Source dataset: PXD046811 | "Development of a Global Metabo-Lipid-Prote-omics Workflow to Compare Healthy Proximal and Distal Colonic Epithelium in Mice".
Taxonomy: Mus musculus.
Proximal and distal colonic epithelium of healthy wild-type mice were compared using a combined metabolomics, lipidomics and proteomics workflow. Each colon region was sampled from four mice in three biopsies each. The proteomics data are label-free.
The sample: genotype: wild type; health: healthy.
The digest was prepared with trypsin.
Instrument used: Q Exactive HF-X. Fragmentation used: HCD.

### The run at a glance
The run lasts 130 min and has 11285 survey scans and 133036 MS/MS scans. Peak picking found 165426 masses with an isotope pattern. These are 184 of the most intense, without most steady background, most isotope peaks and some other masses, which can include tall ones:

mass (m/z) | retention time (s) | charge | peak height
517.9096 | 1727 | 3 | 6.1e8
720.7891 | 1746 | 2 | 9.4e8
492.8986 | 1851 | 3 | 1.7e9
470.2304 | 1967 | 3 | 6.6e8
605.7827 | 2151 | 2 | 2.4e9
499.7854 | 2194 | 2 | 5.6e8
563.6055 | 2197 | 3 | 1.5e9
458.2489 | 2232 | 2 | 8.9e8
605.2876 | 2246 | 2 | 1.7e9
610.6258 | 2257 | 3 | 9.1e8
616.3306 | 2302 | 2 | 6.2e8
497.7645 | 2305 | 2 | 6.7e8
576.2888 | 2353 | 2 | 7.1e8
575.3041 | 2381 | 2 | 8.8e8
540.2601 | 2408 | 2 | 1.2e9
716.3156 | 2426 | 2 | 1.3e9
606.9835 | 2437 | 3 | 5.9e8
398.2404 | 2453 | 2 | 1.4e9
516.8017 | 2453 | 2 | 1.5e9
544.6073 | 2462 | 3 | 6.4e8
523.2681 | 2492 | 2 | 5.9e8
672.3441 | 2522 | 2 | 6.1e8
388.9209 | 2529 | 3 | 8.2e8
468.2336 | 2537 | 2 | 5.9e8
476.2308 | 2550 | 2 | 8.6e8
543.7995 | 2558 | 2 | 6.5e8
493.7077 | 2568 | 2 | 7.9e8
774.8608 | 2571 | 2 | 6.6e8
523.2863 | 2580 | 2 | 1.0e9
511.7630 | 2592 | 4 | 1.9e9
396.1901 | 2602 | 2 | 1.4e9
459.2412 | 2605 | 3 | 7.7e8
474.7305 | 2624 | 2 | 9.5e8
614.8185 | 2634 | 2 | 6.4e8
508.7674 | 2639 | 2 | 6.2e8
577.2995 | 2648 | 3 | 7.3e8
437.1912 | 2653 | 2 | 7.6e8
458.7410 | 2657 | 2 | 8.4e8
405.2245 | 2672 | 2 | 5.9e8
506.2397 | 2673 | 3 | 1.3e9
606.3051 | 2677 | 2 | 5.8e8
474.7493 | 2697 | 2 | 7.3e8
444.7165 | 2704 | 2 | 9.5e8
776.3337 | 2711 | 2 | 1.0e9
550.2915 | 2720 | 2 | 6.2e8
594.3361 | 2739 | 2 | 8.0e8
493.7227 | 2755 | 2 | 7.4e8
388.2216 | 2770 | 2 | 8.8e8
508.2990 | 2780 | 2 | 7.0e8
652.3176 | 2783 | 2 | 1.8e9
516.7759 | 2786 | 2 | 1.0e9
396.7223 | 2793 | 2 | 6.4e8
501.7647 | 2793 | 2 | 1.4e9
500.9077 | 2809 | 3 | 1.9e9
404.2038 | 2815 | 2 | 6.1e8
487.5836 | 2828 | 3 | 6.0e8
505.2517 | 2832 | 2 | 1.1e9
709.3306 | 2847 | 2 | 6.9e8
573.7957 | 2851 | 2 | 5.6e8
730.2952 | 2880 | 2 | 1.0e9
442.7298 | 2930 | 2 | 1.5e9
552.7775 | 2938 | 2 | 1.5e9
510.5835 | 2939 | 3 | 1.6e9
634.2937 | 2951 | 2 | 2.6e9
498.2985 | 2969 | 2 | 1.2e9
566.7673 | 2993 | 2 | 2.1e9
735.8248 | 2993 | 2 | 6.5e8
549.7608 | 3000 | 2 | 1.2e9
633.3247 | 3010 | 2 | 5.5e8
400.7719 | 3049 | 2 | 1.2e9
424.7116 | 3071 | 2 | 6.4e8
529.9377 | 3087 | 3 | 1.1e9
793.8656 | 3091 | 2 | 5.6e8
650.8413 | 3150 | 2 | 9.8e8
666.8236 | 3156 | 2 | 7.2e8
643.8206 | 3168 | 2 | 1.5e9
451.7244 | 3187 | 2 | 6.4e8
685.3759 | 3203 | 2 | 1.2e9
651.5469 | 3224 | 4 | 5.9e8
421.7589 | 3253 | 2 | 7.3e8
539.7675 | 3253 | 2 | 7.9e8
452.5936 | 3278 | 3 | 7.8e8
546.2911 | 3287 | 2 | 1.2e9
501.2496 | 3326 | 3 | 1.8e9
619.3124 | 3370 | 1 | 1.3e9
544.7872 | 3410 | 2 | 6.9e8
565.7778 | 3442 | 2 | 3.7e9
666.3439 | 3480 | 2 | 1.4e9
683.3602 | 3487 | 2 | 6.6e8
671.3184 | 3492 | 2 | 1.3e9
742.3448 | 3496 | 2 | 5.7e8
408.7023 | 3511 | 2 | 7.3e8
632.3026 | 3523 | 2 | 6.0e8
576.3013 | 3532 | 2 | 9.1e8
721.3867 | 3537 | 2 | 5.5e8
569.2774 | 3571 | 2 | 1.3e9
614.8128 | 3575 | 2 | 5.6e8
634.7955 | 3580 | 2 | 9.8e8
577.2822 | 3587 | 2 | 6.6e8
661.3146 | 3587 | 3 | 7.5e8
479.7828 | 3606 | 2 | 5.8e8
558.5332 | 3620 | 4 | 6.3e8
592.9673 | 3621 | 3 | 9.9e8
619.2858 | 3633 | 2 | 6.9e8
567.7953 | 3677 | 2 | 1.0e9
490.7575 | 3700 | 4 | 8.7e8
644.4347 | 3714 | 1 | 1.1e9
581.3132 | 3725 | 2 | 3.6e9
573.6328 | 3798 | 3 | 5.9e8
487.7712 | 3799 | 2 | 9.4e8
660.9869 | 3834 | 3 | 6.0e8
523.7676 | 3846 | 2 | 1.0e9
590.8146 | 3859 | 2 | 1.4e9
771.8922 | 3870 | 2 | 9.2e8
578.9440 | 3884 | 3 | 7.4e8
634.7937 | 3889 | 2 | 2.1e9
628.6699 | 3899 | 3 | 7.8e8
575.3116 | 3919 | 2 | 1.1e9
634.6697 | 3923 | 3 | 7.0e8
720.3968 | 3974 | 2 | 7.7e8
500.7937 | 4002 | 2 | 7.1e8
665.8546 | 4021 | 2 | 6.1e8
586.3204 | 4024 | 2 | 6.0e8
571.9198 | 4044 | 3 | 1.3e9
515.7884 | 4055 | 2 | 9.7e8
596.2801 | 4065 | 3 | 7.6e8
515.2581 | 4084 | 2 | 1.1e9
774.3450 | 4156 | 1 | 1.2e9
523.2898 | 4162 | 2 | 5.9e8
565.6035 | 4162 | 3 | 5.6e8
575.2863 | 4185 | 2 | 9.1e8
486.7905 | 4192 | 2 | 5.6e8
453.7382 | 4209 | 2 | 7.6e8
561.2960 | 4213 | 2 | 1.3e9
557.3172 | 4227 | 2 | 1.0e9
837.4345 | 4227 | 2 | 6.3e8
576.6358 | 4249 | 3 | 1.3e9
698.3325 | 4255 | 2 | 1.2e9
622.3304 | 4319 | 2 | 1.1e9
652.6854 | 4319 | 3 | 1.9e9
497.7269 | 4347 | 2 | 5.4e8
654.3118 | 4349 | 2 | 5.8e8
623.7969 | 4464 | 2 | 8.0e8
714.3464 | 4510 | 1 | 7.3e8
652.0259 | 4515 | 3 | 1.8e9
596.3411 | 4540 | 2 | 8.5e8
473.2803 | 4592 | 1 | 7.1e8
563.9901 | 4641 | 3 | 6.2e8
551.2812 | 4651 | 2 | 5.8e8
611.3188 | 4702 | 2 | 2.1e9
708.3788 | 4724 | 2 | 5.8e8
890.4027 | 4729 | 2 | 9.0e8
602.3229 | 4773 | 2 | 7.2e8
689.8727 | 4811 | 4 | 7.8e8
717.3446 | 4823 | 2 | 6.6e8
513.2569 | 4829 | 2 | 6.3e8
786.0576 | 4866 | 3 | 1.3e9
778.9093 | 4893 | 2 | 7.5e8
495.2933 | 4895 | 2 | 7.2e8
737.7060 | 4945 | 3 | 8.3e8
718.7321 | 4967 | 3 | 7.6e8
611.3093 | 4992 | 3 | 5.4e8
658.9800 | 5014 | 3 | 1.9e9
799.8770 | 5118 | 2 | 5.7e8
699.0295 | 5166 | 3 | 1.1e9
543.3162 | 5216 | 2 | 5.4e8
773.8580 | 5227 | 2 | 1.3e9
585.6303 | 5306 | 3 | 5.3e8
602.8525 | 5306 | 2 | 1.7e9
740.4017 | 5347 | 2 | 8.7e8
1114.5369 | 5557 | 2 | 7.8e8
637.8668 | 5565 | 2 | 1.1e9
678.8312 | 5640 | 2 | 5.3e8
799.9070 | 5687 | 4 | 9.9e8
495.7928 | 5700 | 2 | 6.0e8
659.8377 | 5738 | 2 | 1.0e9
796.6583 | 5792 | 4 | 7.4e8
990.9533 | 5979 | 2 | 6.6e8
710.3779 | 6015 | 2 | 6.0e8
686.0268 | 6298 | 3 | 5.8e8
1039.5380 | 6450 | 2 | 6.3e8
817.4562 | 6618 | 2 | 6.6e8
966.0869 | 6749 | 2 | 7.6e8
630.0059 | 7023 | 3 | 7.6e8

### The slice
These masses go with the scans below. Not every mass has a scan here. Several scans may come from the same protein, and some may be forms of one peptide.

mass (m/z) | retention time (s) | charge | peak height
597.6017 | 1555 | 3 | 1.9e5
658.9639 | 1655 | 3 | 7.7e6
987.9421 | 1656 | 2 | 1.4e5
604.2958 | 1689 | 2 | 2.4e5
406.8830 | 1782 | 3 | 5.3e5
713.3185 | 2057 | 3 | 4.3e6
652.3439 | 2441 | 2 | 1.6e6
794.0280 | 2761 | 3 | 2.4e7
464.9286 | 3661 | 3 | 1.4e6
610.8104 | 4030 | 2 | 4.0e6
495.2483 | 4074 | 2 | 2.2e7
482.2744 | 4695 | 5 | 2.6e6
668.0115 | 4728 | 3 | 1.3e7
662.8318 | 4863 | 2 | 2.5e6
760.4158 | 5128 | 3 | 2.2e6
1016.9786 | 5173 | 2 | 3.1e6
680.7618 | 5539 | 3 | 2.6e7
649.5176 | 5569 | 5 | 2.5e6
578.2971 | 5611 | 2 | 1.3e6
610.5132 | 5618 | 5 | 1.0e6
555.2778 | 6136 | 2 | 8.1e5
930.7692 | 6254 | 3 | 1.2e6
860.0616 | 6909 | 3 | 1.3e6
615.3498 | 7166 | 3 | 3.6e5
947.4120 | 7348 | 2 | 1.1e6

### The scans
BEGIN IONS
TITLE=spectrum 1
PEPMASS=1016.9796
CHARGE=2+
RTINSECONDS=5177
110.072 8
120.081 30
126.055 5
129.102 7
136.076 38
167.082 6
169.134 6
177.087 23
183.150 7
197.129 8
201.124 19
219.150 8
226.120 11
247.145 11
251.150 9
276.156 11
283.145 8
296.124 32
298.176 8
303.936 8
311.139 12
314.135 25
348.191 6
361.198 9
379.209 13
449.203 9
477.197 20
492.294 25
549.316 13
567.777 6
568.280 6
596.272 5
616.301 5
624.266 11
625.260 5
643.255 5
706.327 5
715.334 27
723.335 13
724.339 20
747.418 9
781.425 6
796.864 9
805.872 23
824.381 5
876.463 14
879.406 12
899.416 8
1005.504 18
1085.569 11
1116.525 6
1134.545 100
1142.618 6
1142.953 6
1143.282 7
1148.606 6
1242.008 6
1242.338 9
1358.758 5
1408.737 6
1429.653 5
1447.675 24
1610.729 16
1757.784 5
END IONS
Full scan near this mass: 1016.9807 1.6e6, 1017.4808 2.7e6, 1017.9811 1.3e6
Top candidate: HIQIGPTEEEPSEYFVTG
P(correct): 0.99
Protein: Synemin (Synm, Q70IV5)
Peak assignments:
m/z 110.072: imm H
m/z 120.081: imm F
m/z 136.076: imm Y
m/z 177.087: y2
m/z 201.124: int. VT
m/z 219.150: int. FV-CO
m/z 247.145: int. FV
m/z 251.150: b2
m/z 276.156: y3
m/z 283.145: int. YF-CO
m/z 296.124: int. EPS-H2O
m/z 311.139: int. YF
m/z 314.135: int. EPS
m/z 348.191: int. FVT
m/z 361.198: b3-H2O
m/z 379.209: b3
m/z 477.197: int. PSEY
m/z 492.294: b4
m/z 549.316: b5
m/z 567.777: b10²⁺
m/z 568.280: y5-H2O
m/z 616.301: b11²⁺
m/z 624.266: int. PSEYF
m/z 715.334: y6
m/z 723.335: int. PSEYFV
m/z 724.339: b13²⁺
m/z 747.418: b7
m/z 796.864: b14-H2O²⁺
m/z 805.872: b14²⁺
m/z 876.463: b8
m/z 879.406: b15²⁺
m/z 899.416: y8
m/z 1005.504: b9
m/z 1116.525: b10-H2O
m/z 1134.545: b10
m/z 1429.653: b13-H2O
m/z 1447.675: b13
m/z 1610.729: b14

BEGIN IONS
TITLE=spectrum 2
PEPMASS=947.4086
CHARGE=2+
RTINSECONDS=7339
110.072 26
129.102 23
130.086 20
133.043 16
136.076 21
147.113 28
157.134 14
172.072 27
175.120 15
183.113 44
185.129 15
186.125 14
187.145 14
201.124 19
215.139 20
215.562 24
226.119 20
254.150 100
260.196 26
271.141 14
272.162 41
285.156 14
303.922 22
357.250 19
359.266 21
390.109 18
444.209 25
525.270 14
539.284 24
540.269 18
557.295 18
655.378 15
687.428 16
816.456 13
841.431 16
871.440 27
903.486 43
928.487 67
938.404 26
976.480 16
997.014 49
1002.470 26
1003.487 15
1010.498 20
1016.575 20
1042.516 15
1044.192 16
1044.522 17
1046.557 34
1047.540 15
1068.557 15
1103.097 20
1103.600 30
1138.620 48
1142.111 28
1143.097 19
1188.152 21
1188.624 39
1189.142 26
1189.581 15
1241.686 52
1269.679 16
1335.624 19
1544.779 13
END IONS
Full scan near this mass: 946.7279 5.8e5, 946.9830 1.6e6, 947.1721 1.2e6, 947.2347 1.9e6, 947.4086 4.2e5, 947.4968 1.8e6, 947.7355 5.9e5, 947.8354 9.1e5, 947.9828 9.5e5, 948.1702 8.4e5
Top candidate: QEDGEFWMSFSDFLR
P(correct): 0.90
Protein: Calpain-2 catalytic subunit (Capn2, O08529)
Peak assignments:
m/z 175.120: y1
m/z 871.440: y7
m/z 938.404: precursor-H2O²⁺
m/z 1002.470: y8
m/z 1335.624: y10
Likely co-fragmented peptide: LTDNIFLEVLHSTDPQLSEAQSILR/3 at m/z 947.17, with b2 215.139, b4 444.209, b5 557.295, y7 816.456, y8 903.486, y9 1016.575, y11 1241.686

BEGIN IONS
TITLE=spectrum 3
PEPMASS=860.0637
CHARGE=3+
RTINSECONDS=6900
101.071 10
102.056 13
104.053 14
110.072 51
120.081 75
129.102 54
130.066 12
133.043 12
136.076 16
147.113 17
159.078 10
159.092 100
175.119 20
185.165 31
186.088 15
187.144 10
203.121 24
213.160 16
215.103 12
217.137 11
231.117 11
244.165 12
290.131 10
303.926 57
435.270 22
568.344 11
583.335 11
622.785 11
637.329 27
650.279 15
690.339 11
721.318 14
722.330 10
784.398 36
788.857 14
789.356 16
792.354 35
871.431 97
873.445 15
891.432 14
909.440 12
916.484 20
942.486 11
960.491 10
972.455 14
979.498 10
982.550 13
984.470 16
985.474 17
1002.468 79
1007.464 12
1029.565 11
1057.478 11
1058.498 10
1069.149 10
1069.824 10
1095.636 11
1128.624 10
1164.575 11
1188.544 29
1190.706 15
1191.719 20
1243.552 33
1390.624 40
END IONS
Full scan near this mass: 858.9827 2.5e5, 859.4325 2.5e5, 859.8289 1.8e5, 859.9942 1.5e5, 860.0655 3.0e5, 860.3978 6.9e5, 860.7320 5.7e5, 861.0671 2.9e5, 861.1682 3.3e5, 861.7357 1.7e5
Relative to scan 2, the neutral mass is about 684.37 Da heavier. Shared peaks include that scan's y1, y7 and y8.
Top candidate: ANLTERQEDGEFWMSFSDFLR
P(correct): 0.99
Protein: Calpain-2 catalytic subunit (Capn2, O08529)
Peak assignments:
m/z 101.071: imm Q
m/z 102.056: imm E
m/z 104.053: imm M
m/z 120.081: imm F
m/z 159.092: imm W
m/z 175.119: y1
m/z 186.088: b2
m/z 435.270: y3
m/z 637.329: y5
m/z 784.398: y6
m/z 788.857: b13²⁺
m/z 789.356: b13²⁺ isotope
m/z 871.431: y7
m/z 984.470: y8-H2O
m/z 985.474: y8-H2O isotope
m/z 1002.468: y8
m/z 1057.478: b9
m/z 1188.544: y9
m/z 1243.552: b11
m/z 1390.624: b12

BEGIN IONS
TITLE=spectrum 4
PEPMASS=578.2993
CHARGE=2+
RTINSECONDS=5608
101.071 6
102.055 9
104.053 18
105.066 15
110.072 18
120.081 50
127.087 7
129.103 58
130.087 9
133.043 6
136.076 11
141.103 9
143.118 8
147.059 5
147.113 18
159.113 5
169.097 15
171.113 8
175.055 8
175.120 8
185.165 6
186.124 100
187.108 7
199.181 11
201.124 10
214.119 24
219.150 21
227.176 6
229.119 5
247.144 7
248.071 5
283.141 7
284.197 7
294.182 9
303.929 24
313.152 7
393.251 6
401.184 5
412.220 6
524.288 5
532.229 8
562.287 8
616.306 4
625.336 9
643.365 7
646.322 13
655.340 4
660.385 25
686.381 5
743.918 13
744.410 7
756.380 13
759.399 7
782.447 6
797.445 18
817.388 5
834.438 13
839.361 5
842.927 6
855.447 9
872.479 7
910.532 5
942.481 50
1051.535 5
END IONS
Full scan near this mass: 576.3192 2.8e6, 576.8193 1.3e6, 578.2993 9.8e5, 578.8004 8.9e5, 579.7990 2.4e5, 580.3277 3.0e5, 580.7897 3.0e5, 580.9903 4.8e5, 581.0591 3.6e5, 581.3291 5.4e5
Top candidate: NVSVMTMVFK
P(correct): 0.99
Protein: Translation initiation factor eIF2B subunit epsilon (Eif2b5, Q8CHW4)
Peak assignments:
m/z 104.053: imm M
m/z 120.081: imm F
m/z 129.103: y1-H2O
m/z 130.087: y1-NH3
m/z 147.113: y1
m/z 186.124: a2
m/z 214.119: b2
m/z 283.141: b3-H2O
m/z 294.182: y2
m/z 393.251: y3
m/z 524.288: y4
m/z 625.336: y5
m/z 756.380: y6
m/z 855.447: y7
m/z 942.481: y8

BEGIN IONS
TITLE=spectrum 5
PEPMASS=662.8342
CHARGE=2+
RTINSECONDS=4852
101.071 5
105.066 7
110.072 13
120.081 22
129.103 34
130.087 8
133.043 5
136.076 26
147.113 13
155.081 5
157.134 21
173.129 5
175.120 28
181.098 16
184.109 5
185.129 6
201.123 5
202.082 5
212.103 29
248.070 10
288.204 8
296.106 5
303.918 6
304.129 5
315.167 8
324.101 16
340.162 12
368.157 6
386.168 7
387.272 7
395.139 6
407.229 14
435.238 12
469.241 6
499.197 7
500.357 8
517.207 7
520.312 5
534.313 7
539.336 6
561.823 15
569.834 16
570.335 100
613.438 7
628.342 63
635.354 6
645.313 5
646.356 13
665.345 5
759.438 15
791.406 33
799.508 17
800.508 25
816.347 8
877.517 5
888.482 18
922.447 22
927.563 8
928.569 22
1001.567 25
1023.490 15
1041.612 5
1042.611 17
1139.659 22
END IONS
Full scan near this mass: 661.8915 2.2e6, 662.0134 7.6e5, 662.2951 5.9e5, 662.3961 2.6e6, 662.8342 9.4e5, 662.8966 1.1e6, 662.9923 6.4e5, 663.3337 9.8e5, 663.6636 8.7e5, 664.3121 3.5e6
Top candidate: YC(cam)LELTEAGLR
P(correct): 0.99
Protein: GSK3B-interacting protein (Gskip, Q8BGR8)
Peak assignments:
m/z 133.043: imm C(cam)
m/z 136.076: imm Y
m/z 175.120: y1
m/z 288.204: y2
m/z 296.106: a2
m/z 315.167: y6-NH3²⁺
m/z 324.101: b2
m/z 628.342: y6-H2O
m/z 646.356: y6
m/z 759.438: y7
m/z 888.482: y8
m/z 1001.567: y9
Likely co-fragmented peptide: AIPNQGEILVIR/2 at m/z 661.90, with b2 185.129, y3 387.272, y4 500.357, y5 613.438, y7 799.508, y8 927.563, y9 1041.612

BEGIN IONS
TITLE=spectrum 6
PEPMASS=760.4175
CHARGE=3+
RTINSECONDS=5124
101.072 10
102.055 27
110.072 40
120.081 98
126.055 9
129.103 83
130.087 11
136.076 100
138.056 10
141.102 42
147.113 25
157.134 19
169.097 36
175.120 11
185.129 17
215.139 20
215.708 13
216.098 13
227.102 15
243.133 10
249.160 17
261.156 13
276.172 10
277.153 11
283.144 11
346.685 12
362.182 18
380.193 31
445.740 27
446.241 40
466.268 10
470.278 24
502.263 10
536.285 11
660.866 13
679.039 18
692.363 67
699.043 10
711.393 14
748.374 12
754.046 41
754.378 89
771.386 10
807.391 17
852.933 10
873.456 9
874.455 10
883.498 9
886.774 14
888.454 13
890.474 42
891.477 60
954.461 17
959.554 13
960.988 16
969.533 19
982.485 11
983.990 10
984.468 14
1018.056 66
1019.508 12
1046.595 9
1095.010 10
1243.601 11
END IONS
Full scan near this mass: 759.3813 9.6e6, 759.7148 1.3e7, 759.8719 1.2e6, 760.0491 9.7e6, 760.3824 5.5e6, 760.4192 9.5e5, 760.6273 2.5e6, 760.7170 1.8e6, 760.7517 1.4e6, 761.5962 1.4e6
Top candidate: ALEEAGFKLPC(cam)QLHQVIVAR
P(correct): 0.60
Protein: Calpain-2 catalytic subunit (Capn2, O08529), if the peptide is right
Peak assignments:
m/z 101.072: imm Q
m/z 102.055: imm E
m/z 110.072: imm H
m/z 120.081: imm F
m/z 157.134: a2
m/z 175.120: y1
m/z 185.129: b2
m/z 660.866: y11²⁺
m/z 699.043: y18³⁺
m/z 852.933: b15-H2O²⁺
m/z 883.498: y15²⁺
m/z 1046.595: y9-NH3
Likely co-fragmented peptide: EIHPPFKPATGRPEDTFYFDPEFTAK/4 at m/z 760.13, with y1 147.113, b2 243.133, b3 380.193, y4 466.268, y6 692.363, y7 807.391, y8 954.461

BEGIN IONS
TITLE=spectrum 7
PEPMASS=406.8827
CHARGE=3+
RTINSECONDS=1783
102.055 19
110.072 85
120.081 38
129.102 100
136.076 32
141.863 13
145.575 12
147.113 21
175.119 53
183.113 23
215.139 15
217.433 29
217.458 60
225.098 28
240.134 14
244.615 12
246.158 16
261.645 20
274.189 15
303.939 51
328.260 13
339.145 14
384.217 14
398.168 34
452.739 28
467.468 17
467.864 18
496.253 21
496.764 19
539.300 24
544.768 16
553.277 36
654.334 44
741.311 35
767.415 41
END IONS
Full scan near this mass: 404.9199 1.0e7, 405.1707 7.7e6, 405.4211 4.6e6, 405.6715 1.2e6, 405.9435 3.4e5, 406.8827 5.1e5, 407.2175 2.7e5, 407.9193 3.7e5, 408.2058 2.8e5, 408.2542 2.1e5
Top candidate: LNSHLDQHVR
P(correct): 0.99
Protein: Zinc finger and SCAN domain-containing protein 26 (Zscan26, Q5RJ54)
Peak assignments:
m/z 110.072: imm H
m/z 175.119: y1
m/z 261.645: y4-NH3²⁺
m/z 274.189: y2
m/z 384.217: y6²⁺
m/z 452.739: y7²⁺
m/z 496.253: y8²⁺
m/z 539.300: y4
m/z 544.768: y9-NH3²⁺
m/z 553.277: y9²⁺
m/z 654.334: y5
m/z 767.415: y6

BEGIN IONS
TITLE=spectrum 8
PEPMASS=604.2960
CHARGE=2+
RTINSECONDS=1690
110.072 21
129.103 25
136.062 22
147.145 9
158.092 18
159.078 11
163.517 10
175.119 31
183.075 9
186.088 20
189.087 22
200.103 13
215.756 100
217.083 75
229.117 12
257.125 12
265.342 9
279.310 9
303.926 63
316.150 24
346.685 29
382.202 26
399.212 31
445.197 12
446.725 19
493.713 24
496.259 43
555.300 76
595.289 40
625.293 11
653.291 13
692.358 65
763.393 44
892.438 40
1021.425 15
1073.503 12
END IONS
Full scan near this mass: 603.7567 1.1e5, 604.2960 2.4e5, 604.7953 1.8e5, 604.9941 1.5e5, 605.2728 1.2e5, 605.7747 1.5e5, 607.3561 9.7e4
Top candidate: SEVEAHGVSHR
P(correct): 0.99
Protein: Synemin (Synm, Q70IV5)
Peak assignments:
m/z 110.072: imm H
m/z 158.092: y1-NH3
m/z 175.119: y1
m/z 189.087: a2
m/z 217.083: b2
m/z 229.117: int. EV
m/z 316.150: b3
m/z 346.685: y6²⁺
m/z 382.202: y7²⁺
m/z 399.212: y3
m/z 445.197: b4
m/z 446.725: y8²⁺
m/z 496.259: y9²⁺
m/z 555.300: y5
m/z 595.289: precursor-H2O²⁺
m/z 625.293: a6
m/z 653.291: b6
m/z 692.358: y6
m/z 763.393: y7
m/z 892.438: y8

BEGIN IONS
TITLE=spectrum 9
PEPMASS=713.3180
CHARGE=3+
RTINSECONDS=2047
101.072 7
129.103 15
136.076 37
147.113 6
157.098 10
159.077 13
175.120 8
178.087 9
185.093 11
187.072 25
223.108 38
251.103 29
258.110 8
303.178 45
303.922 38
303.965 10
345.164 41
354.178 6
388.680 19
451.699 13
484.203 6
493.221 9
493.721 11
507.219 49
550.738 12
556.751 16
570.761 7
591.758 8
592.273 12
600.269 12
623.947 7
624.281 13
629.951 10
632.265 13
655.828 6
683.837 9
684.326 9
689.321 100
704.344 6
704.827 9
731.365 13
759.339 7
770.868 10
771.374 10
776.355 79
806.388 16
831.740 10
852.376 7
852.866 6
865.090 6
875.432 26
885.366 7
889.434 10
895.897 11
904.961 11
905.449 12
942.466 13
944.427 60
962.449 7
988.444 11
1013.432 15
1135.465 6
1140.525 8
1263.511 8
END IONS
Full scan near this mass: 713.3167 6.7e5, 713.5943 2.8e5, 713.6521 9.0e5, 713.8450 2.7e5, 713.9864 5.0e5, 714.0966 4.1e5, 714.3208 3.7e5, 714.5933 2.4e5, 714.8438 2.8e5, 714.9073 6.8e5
Top candidate: YSPSGERDDAGQVSPSSDQR
P(correct): 0.99
Protein: Synemin (Synm, Q70IV5)
Peak assignments:
m/z 101.072: imm Q
m/z 136.076: imm Y
m/z 157.098: int. SP-CO
m/z 159.077: int. GE-CO
m/z 175.120: y1
m/z 185.093: int. SP
m/z 187.072: int. GE
m/z 223.108: a2
m/z 251.103: b2
m/z 303.178: y2
m/z 345.164: y6²⁺
m/z 388.680: y7²⁺
m/z 592.273: y5
m/z 629.951: y18³⁺
m/z 632.265: b12²⁺
m/z 689.321: y6
m/z 759.339: y14²⁺
m/z 776.355: y7
m/z 852.376: y16²⁺
m/z 875.432: y8
m/z 895.897: y17²⁺
m/z 944.427: y18²⁺
m/z 1135.465: b11
m/z 1263.511: b12

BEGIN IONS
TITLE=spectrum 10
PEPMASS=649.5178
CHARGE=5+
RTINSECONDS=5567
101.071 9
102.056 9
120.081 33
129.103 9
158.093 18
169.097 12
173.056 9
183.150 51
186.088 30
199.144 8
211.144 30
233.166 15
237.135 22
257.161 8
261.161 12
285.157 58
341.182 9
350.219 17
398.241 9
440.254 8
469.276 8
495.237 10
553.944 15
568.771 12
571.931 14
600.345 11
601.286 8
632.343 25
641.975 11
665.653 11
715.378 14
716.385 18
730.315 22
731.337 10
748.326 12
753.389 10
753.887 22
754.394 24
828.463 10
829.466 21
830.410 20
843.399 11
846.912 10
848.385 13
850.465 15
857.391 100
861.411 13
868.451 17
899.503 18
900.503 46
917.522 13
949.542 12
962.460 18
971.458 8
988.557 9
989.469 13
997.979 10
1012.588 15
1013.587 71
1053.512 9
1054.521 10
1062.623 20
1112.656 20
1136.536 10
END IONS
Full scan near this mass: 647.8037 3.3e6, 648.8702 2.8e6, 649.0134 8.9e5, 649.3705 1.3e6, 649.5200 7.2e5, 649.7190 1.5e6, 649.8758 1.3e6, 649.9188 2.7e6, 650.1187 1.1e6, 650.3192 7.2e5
Top candidate: EGFREEIQFIAPIPDKVGWGEEDSEHTK
P(correct): 0.90
Protein: Synemin (Synm, Q70IV5)
Peak assignments:
m/z 101.071: imm Q
m/z 102.056: a1
m/z 120.081: imm F
m/z 129.103: y1-H2O
m/z 341.182: int. PDK
m/z 440.254: int. PDKV
m/z 495.237: b8²⁺
m/z 568.771: b9²⁺
m/z 571.931: y15³⁺
m/z 641.975: y17³⁺
m/z 665.653: y18³⁺
m/z 730.315: b6-H2O
m/z 748.326: b6
m/z 843.399: b7-H2O
m/z 848.385: y15-H2O²⁺
m/z 857.391: y15²⁺
m/z 861.411: b7
m/z 962.460: y17²⁺
m/z 971.458: b8-H2O
m/z 989.469: b8
m/z 997.979: y18²⁺
m/z 1054.521: y19²⁺
m/z 1136.536: b9
Likely co-fragmented peptide: NAVLAIYTIYR/2 at m/z 648.87, with b2 186.088, b3 285.157, b4 398.241, b5 469.276, y5 715.378, y6 828.463, y7 899.503, y8 1012.588

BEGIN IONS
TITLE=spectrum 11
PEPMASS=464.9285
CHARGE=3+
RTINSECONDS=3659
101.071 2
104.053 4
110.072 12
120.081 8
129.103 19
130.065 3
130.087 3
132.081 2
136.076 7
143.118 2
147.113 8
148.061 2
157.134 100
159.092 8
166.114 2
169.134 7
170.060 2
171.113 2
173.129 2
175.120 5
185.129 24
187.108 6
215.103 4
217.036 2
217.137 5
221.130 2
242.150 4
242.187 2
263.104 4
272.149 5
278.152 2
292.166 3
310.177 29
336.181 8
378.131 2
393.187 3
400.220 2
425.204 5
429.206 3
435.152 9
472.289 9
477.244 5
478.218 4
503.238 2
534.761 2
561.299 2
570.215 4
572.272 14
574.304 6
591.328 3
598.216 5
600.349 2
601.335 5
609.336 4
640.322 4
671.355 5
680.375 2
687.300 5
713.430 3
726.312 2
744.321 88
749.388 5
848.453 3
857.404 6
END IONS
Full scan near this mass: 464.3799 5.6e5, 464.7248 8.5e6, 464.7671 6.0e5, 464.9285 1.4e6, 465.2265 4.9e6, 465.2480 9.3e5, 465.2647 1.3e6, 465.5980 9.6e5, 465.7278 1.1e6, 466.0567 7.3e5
Top candidate: IHSITGLPPAMQK
P(correct): 0.90
Protein: Ubiquitin domain-containing protein UBFD1 (Ubfd1, Q78JW9)
Peak assignments:
m/z 101.071: imm Q
m/z 104.053: imm M
m/z 110.072: imm H
m/z 129.103: y1-H2O
m/z 130.087: y1-NH3
m/z 147.113: y1
m/z 336.181: y6²⁺
m/z 477.244: y4
m/z 574.304: y5
m/z 591.328: b6-H2O
m/z 609.336: b6
m/z 671.355: y6
Likely co-fragmented peptide: ALGDFDYK/2 at m/z 464.73, with b2 185.129, b3 242.150, y2 310.177, y3 425.204, y4 572.272, y5 687.300, y6 744.321, y7 857.404

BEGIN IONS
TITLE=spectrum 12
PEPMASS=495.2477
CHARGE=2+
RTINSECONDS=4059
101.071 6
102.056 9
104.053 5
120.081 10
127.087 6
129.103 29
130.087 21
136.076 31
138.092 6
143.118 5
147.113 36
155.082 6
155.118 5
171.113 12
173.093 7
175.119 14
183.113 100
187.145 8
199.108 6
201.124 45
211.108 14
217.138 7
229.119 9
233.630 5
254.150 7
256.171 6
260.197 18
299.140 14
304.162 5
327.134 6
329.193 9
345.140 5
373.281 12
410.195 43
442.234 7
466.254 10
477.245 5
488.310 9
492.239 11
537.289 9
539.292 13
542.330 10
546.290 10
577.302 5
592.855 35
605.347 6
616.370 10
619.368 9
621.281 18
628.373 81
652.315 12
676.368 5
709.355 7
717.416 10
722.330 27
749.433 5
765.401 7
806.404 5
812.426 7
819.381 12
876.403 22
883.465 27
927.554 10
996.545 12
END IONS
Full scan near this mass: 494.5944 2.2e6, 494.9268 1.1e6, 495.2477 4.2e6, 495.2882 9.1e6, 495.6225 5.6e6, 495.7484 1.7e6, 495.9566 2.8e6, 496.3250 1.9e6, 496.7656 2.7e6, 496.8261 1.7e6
Top candidate: LGPTEMWR
P(correct): 0.99
Protein: Synemin (Synm, Q70IV5)
Peak assignments:
m/z 102.056: imm E
m/z 104.053: imm M
m/z 143.118: a2
m/z 171.113: b2
m/z 175.119: y1
m/z 410.195: y6²⁺
m/z 492.239: y3
m/z 621.281: y4
m/z 722.330: y5
m/z 819.381: y6
m/z 876.403: y7
Likely co-fragmented peptide: EVATRPLTQDLLK/3 at m/z 495.29, with y1 147.113, b2 229.119, y2 260.197, y3 373.281, y4 488.310, y5 616.370, y6 717.416, y8 927.554, b9 996.545

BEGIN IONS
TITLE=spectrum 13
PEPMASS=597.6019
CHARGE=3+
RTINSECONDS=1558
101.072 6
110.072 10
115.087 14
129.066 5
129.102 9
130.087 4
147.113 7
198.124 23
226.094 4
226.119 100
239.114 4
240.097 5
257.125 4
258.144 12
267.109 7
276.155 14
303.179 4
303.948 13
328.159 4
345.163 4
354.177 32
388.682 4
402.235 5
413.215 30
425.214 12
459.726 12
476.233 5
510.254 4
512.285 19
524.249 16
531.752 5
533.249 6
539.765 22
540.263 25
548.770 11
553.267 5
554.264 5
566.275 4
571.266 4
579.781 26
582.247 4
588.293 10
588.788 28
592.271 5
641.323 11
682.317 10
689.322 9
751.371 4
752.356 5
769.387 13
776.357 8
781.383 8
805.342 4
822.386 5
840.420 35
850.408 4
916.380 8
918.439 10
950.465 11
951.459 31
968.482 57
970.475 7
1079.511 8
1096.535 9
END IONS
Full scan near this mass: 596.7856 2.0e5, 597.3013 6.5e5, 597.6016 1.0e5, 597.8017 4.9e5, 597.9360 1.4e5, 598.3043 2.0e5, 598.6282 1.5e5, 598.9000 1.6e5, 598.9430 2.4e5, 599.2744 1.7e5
Relative to scan 9, the neutral mass is about 347.15 Da lighter. Shared peaks include that scan's y2, y5, y6, y6²⁺, y7 and y7²⁺. Moved by the same mass: scan 9's b12 to 916.380 (b9 here).
Top candidate: SGERDDAGQVSPSSDQR
P(correct): 0.75
Protein: Synemin (Synm, Q70IV5), if the peptide is right
Peak assignments:
m/z 101.072: imm Q
m/z 303.179: y2
m/z 345.163: y6²⁺
m/z 388.682: y7²⁺
m/z 566.275: y11²⁺
m/z 592.271: y5
m/z 689.322: y6
m/z 776.357: y7
m/z 916.380: b9

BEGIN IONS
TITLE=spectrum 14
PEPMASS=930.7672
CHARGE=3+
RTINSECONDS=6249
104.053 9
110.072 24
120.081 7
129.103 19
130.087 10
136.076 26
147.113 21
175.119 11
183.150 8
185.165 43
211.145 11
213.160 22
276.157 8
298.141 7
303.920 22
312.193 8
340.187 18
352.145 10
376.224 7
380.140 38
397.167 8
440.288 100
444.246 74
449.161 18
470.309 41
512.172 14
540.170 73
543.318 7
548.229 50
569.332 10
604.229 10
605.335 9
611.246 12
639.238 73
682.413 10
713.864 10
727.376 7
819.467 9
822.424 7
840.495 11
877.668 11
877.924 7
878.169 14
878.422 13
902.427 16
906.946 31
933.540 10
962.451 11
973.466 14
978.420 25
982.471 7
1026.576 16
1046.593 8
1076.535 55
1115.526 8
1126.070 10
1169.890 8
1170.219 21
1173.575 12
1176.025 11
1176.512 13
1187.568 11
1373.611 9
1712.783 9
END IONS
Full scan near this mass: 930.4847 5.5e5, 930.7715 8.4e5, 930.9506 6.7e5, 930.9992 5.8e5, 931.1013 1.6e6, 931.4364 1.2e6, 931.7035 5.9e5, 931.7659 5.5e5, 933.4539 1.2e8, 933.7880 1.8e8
Top candidate: unknown

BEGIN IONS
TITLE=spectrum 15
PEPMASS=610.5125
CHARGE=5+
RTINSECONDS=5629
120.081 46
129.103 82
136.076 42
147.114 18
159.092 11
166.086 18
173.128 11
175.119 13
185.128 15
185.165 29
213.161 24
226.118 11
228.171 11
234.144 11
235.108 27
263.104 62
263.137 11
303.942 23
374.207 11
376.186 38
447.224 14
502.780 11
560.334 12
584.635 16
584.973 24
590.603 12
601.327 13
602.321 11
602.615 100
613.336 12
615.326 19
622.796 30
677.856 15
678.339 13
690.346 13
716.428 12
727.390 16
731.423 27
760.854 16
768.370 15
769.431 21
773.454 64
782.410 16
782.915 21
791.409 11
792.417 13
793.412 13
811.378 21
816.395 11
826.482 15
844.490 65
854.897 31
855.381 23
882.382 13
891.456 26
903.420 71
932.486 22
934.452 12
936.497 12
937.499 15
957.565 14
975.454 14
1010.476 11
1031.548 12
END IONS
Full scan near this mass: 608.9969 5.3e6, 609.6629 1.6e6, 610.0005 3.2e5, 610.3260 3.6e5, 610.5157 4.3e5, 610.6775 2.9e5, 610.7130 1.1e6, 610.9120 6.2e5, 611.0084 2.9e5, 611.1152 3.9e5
Top candidate: FKLPPGEYVLVPSTFEPHKDGDFC(cam)IR
P(correct): 0.90
Protein: Calpain-2 catalytic subunit (Capn2, O08529)
Peak assignments:
m/z 120.081: imm F
m/z 136.076: imm Y
m/z 175.119: y1
m/z 602.615: y15³⁺
m/z 622.796: y10²⁺
m/z 760.854: y12²⁺
m/z 769.431: b7
m/z 811.378: y13²⁺
m/z 854.897: y14²⁺
m/z 882.382: y7
m/z 903.420: y15²⁺
m/z 932.486: b8
m/z 1010.476: y8
m/z 1031.548: b9

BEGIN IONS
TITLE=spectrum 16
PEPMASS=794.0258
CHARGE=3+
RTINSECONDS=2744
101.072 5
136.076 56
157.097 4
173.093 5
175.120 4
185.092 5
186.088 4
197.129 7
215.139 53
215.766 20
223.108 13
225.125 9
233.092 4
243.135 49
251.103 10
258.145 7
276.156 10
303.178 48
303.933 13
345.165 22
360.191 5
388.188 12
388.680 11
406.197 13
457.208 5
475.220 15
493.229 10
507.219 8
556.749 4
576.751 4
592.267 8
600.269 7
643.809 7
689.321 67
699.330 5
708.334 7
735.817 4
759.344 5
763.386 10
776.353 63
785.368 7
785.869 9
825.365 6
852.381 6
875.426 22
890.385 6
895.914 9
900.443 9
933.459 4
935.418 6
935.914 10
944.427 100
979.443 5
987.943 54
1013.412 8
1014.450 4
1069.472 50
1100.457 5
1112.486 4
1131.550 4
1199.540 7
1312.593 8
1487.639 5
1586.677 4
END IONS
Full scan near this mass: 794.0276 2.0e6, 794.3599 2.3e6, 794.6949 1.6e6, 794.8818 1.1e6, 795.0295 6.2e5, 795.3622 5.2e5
Against scan 9, the neutral mass is about 242.12 Da heavier. The peaks in common include that scan's y6, y6²⁺, y7, y7²⁺, y8, y14²⁺, y16²⁺ and y18²⁺. Shifted by that mass: that scan's b2 to 493.229 (b4 here).
Top candidate: ELYSPSGERDDAGQVSPSSDQR
P(correct): 0.99
Protein: Synemin (Synm, Q70IV5)
Peak assignments:
m/z 101.072: imm Q
m/z 136.076: imm Y
m/z 157.097: int. SP-CO
m/z 175.120: y1
m/z 185.092: int. SP
m/z 186.088: int. GQ
m/z 215.139: a2
m/z 223.108: int. YS-CO
m/z 225.125: b2-H2O
m/z 233.092: int. YS-H2O
m/z 243.135: b2
m/z 251.103: int. YS
m/z 303.178: y2
m/z 345.165: y6²⁺
m/z 388.188: b3-H2O
m/z 388.680: y7²⁺
m/z 406.197: b3
m/z 475.220: b4-H2O
m/z 493.229: b4
m/z 592.267: y5
m/z 689.321: y6
m/z 759.344: y14²⁺
m/z 776.353: y7
m/z 852.381: y16²⁺
m/z 875.426: y8
m/z 935.418: y18-H2O²⁺
m/z 935.914: y18-NH3²⁺
m/z 944.427: y18²⁺
m/z 987.943: y19²⁺
m/z 1069.472: y20²⁺
m/z 1131.550: y11
m/z 1487.639: b14-H2O

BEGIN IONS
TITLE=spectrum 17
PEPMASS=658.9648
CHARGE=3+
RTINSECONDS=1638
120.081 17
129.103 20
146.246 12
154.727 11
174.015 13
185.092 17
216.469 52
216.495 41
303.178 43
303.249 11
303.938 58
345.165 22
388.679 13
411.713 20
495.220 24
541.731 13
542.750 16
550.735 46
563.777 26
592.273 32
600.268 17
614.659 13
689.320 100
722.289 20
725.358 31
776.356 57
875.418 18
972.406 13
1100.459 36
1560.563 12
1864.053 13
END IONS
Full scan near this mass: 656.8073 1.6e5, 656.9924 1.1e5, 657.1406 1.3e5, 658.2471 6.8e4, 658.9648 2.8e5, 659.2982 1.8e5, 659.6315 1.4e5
Against scan 9, this peptide measures about 163.06 Da lighter. Shared peaks include scan 9's y2, y5, y6, y6²⁺, y7, y7²⁺ and y8. Moved by the same mass, divided by the ion's charge: scan 9's b11 to 972.406 (b10 here), b12 to 1100.459 (b11 here), b12²⁺ to 550.735 (b11²⁺ here).
Top candidate: SPSGERDDAGQVSPSSDQR
P(correct): 0.90
Protein: Synemin (Synm, Q70IV5)
Peak assignments:
m/z 185.092: b2
m/z 303.178: y2
m/z 345.165: y6²⁺
m/z 388.679: y7²⁺
m/z 541.731: b11-H2O²⁺
m/z 550.735: b11²⁺
m/z 592.273: y5
m/z 600.268: b12²⁺
m/z 689.320: y6
m/z 776.356: y7
m/z 875.418: y8
m/z 972.406: b10
m/z 1100.459: b11

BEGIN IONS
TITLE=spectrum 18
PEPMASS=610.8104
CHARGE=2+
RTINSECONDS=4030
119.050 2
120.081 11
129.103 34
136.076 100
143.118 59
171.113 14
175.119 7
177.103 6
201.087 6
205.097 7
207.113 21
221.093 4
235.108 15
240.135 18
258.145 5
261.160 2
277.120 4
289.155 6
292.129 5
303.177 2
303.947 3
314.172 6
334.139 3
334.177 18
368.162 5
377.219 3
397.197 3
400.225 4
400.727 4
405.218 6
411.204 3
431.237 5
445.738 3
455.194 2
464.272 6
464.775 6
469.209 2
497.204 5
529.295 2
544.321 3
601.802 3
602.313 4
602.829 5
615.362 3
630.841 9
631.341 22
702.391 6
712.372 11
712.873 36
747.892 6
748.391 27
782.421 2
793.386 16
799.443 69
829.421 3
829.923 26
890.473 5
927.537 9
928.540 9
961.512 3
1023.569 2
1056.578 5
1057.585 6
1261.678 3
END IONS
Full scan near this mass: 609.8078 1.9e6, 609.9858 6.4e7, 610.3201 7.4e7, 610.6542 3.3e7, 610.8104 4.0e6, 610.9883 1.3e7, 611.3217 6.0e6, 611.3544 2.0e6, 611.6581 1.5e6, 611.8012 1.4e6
Top candidate: QMAPQTLEFR
P(correct): 0.90
Protein: Synemin (Synm, Q70IV5)
Peak assignments:
m/z 120.081: imm F
m/z 175.119: y1
m/z 445.738: y7²⁺
m/z 601.802: precursor-H2O²⁺
m/z 890.473: y7
m/z 961.512: y8
Likely co-fragmented peptide: GIYAYGFEKPSAIQQR/3 at m/z 609.99, with b2 171.113, y2 303.177, b3 334.177, y3 431.237, y4 544.321, y5 615.362, y6 702.391, y7 799.443, y8 927.537, y9 1056.578

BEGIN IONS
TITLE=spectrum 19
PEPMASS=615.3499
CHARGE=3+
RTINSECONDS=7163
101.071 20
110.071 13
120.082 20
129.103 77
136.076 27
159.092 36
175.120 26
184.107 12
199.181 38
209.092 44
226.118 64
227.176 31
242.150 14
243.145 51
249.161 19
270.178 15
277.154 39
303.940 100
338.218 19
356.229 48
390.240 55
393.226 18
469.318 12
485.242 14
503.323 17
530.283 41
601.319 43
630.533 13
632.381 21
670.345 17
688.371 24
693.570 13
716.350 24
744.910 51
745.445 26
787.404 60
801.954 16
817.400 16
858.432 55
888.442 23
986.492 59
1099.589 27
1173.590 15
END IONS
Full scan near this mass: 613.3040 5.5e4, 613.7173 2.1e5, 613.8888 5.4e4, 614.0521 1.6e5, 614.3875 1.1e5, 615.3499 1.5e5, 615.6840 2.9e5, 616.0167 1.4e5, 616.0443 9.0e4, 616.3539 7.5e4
Top candidate: NKILYLIQAWAHAFR
P(correct): 0.99
Protein: Hepatocyte growth factor-regulated tyrosine kinase substrate (Hgs, Q99LI8)
Peak assignments:
m/z 101.071: imm Q
m/z 110.071: imm H
m/z 120.082: imm F
m/z 136.076: imm Y
m/z 159.092: imm W
m/z 175.120: y1
m/z 199.181: int. IL-CO
m/z 226.118: b2-NH3
m/z 227.176: int. IL
m/z 242.150: int. IQ
m/z 243.145: b2
m/z 249.161: int. LY-CO
m/z 277.154: int. LY
m/z 338.218: b3-H2O
m/z 356.229: b3
m/z 390.240: int. ILY
m/z 393.226: y3
m/z 469.318: b4
m/z 485.242: y8-NH3²⁺
m/z 503.323: int. ILYL
m/z 530.283: y4
m/z 601.319: y5
m/z 632.381: b5
m/z 688.371: y11²⁺
m/z 744.910: y12²⁺
m/z 787.404: y6
m/z 858.432: y7
m/z 986.492: y8
m/z 1099.589: y9

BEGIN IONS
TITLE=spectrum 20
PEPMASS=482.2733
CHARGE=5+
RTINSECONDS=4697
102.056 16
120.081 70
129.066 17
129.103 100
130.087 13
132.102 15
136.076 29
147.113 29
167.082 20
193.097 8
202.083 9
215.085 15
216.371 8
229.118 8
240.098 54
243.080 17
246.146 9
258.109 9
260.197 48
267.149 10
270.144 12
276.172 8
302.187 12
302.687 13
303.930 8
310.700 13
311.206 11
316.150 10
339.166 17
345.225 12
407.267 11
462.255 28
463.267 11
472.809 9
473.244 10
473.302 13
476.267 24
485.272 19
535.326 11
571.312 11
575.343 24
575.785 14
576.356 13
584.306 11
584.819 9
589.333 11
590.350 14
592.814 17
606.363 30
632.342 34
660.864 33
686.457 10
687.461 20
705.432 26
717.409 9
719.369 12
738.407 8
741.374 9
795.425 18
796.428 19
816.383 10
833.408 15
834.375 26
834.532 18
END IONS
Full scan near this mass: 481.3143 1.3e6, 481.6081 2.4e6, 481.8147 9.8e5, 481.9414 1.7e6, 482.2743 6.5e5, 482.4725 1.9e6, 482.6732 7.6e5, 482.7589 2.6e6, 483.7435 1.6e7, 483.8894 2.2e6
Top candidate: KALEEAGFKLPC(cam)QLHQVIVAR
P(correct): 0.90
Protein: Calpain-2 catalytic subunit (Capn2, O08529)
Peak assignments:
m/z 102.056: imm E
m/z 120.081: imm F
m/z 345.225: y3
m/z 571.312: b5
m/z 589.333: y15³⁺
m/z 660.864: y11²⁺
m/z 717.409: y12²⁺
Likely co-fragmented peptide: KKFPFGYISDLK/3 at m/z 481.61, with y1 147.113, y2 260.197, y4 462.255, y5 575.343, y6 738.407, y7 795.425

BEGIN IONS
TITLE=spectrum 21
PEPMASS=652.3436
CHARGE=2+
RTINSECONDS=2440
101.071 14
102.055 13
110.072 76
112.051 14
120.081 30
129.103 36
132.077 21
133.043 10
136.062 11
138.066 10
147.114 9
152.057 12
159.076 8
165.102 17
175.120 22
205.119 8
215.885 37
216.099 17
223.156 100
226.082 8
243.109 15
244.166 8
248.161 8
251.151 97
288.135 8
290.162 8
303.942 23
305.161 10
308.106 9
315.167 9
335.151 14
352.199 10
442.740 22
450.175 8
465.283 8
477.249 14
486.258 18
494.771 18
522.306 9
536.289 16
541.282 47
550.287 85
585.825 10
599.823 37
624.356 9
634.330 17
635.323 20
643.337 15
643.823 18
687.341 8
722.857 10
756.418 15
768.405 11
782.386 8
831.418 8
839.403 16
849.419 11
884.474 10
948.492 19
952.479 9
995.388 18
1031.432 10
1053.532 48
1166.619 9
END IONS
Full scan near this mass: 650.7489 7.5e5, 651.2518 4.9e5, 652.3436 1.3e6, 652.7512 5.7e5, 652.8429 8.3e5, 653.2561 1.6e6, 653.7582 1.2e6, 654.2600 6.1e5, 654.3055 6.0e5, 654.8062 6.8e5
Top candidate: HITLGPHQSQVS
P(correct): 0.99
Protein: Synemin (Synm, Q70IV5)
Peak assignments:
m/z 101.071: imm Q
m/z 110.072: imm H
m/z 205.119: y2
m/z 216.099: int. QS
m/z 223.156: a2
m/z 251.151: b2
m/z 315.167: y3-H2O
m/z 352.199: b3
m/z 442.740: b8²⁺
m/z 465.283: b4
m/z 477.249: b9-H2O²⁺
m/z 486.258: b9²⁺
m/z 522.306: b5
m/z 541.282: b10-H2O²⁺
m/z 550.287: b10²⁺
m/z 599.823: b11²⁺
m/z 643.337: precursor-H2O²⁺
m/z 643.823: precursor-NH3²⁺
m/z 756.418: b7
m/z 782.386: y7
m/z 839.403: y8
m/z 884.474: b8
m/z 952.479: y9
m/z 1053.532: y10
m/z 1166.619: y11

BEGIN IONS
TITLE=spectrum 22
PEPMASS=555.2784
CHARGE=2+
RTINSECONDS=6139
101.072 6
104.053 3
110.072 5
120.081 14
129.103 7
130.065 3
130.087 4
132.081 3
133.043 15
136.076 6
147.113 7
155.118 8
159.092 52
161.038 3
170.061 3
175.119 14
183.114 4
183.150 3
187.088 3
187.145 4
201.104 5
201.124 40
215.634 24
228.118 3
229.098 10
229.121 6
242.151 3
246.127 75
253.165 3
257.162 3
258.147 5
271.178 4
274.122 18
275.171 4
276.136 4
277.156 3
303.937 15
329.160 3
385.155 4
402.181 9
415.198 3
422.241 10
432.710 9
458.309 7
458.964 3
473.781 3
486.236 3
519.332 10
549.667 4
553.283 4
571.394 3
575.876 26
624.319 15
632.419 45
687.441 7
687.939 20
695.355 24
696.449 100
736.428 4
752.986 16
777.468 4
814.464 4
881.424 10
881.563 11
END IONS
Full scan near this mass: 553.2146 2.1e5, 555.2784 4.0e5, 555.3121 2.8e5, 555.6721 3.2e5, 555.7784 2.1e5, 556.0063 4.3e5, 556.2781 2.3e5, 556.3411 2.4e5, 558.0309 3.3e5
Top candidate: DLWAAMFQK
P(correct): 0.99
Protein: Trafficking protein particle complex subunit 6A (Trappc6a, Q78XR0)
Peak assignments:
m/z 101.072: imm Q
m/z 104.053: imm M
m/z 120.081: imm F
m/z 129.103: y1-H2O
m/z 130.087: y1-NH3
m/z 147.113: y1
m/z 159.092: imm W
m/z 201.124: a2
m/z 229.121: b2
m/z 257.162: y2-H2O
m/z 258.147: y2-NH3
m/z 275.171: y2
m/z 329.160: int. WAA
m/z 415.198: b3
m/z 422.241: y3
m/z 432.710: y7-NH3²⁺
m/z 486.236: b4
m/z 553.283: y4
m/z 624.319: y5
m/z 695.355: y6
Likely co-fragmented peptide: C(cam)LQLLRPGGVLAVLR/3 at m/z 555.67, with y1 175.119, b2 274.122, b3 402.181, y4 458.309, y5 571.394, y9 881.563

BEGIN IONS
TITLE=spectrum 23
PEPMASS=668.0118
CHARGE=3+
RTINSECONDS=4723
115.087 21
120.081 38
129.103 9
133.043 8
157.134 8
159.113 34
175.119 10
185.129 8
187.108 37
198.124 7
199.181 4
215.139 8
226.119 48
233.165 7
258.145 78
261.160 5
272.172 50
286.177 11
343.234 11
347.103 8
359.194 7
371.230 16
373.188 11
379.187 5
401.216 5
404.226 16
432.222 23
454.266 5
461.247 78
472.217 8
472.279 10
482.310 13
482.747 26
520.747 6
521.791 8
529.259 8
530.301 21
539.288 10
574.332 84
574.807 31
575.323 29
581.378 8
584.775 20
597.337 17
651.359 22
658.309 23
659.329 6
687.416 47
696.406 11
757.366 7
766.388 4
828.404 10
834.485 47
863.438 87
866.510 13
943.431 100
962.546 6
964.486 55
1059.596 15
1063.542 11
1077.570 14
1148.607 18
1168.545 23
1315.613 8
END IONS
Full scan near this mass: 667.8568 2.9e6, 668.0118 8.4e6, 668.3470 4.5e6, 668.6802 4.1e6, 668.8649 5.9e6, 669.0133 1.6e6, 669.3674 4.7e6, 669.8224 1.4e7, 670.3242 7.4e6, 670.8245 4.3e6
Top candidate: RPTEIC(cam)ADPQFIIGGATR
P(correct): 0.99
Protein: Calpain-2 catalytic subunit (Capn2, O08529)
Peak assignments:
m/z 120.081: imm F
m/z 133.043: imm C(cam)
m/z 175.119: y1
m/z 198.124: int. PQ-CO
m/z 226.119: int. PQ
m/z 233.165: int. FI-CO
m/z 261.160: int. FI
m/z 347.103: int. C(cam)AD
m/z 373.188: int. PQF
m/z 379.187: b6²⁺
m/z 404.226: y4
m/z 461.247: y5
m/z 472.217: b8²⁺
m/z 520.747: b9²⁺
m/z 521.791: y10-NH3²⁺
m/z 530.301: y10²⁺
m/z 574.332: y6
m/z 584.775: b10²⁺
m/z 597.337: b5
m/z 658.309: b11²⁺
m/z 687.416: y7
m/z 757.366: b6
m/z 828.404: b7
m/z 834.485: y8
m/z 943.431: b8
m/z 962.546: y9
m/z 1059.596: y10
m/z 1168.545: b10
m/z 1315.613: b11

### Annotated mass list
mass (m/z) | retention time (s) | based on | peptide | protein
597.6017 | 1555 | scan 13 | SGERDDAGQVSPSSDQR (uncertain) | Synm, if the peptide is right
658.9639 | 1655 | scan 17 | SPSGERDDAGQVSPSSDQR | Synm
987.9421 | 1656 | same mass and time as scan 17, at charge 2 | SPSGERDDAGQVSPSSDQR | Synm
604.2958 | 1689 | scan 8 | SEVEAHGVSHR | Synm
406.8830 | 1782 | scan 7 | LNSHLDQHVR | Zscan26
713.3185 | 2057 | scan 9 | YSPSGERDDAGQVSPSSDQR | Synm
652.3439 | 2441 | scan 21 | HITLGPHQSQVS | Synm
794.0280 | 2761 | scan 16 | ELYSPSGERDDAGQVSPSSDQR | Synm
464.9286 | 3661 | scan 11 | IHSITGLPPAMQK | Ubfd1
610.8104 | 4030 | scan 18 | QMAPQTLEFR | Synm
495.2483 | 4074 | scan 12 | LGPTEMWR | Synm
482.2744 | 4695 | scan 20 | KALEEAGFKLPC(cam)QLHQVIVAR | Capn2
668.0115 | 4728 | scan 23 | RPTEIC(cam)ADPQFIIGGATR | Capn2
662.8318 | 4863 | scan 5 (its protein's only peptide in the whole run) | YC(cam)LELTEAGLR | Gskip (rests on one peptide)
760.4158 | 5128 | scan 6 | ALEEAGFKLPC(cam)QLHQVIVAR (uncertain) | Capn2, if the peptide is right
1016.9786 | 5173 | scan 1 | HIQIGPTEEEPSEYFVTG | Synm
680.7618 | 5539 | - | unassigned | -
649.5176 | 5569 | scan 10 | EGFREEIQFIAPIPDKVGWGEEDSEHTK | Synm
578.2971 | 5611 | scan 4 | NVSVMTMVFK | Eif2b5
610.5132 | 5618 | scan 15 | FKLPPGEYVLVPSTFEPHKDGDFC(cam)IR | Capn2
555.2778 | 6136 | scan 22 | DLWAAMFQK | Trappc6a
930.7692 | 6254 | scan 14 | unassigned | -
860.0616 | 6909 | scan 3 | ANLTERQEDGEFWMSFSDFLR | Capn2
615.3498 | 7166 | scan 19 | NKILYLIQAWAHAFR | Hgs
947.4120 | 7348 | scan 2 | QEDGEFWMSFSDFLR | Capn2

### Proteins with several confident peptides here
- Scans 1, 8, 9, 10, 12, 16, 17, 18 and 21: 9 peptides of Synemin (Synm, Q70IV5). These scans cover residues 1072-1093, 1129-1136, 1171-1182, 1269-1296, 1320-1329, 1393-1410 and 1471-1481 of its 1561 residues. Scan 13 may belong here too.
- Scans 2, 3, 15, 20 and 23: 5 peptides of Calpain-2 catalytic subunit (Capn2, O08529). These scans cover residues 77-94, 313-333, 475-500 and 629-649 of its 700 residues. Scan 6 may belong here too.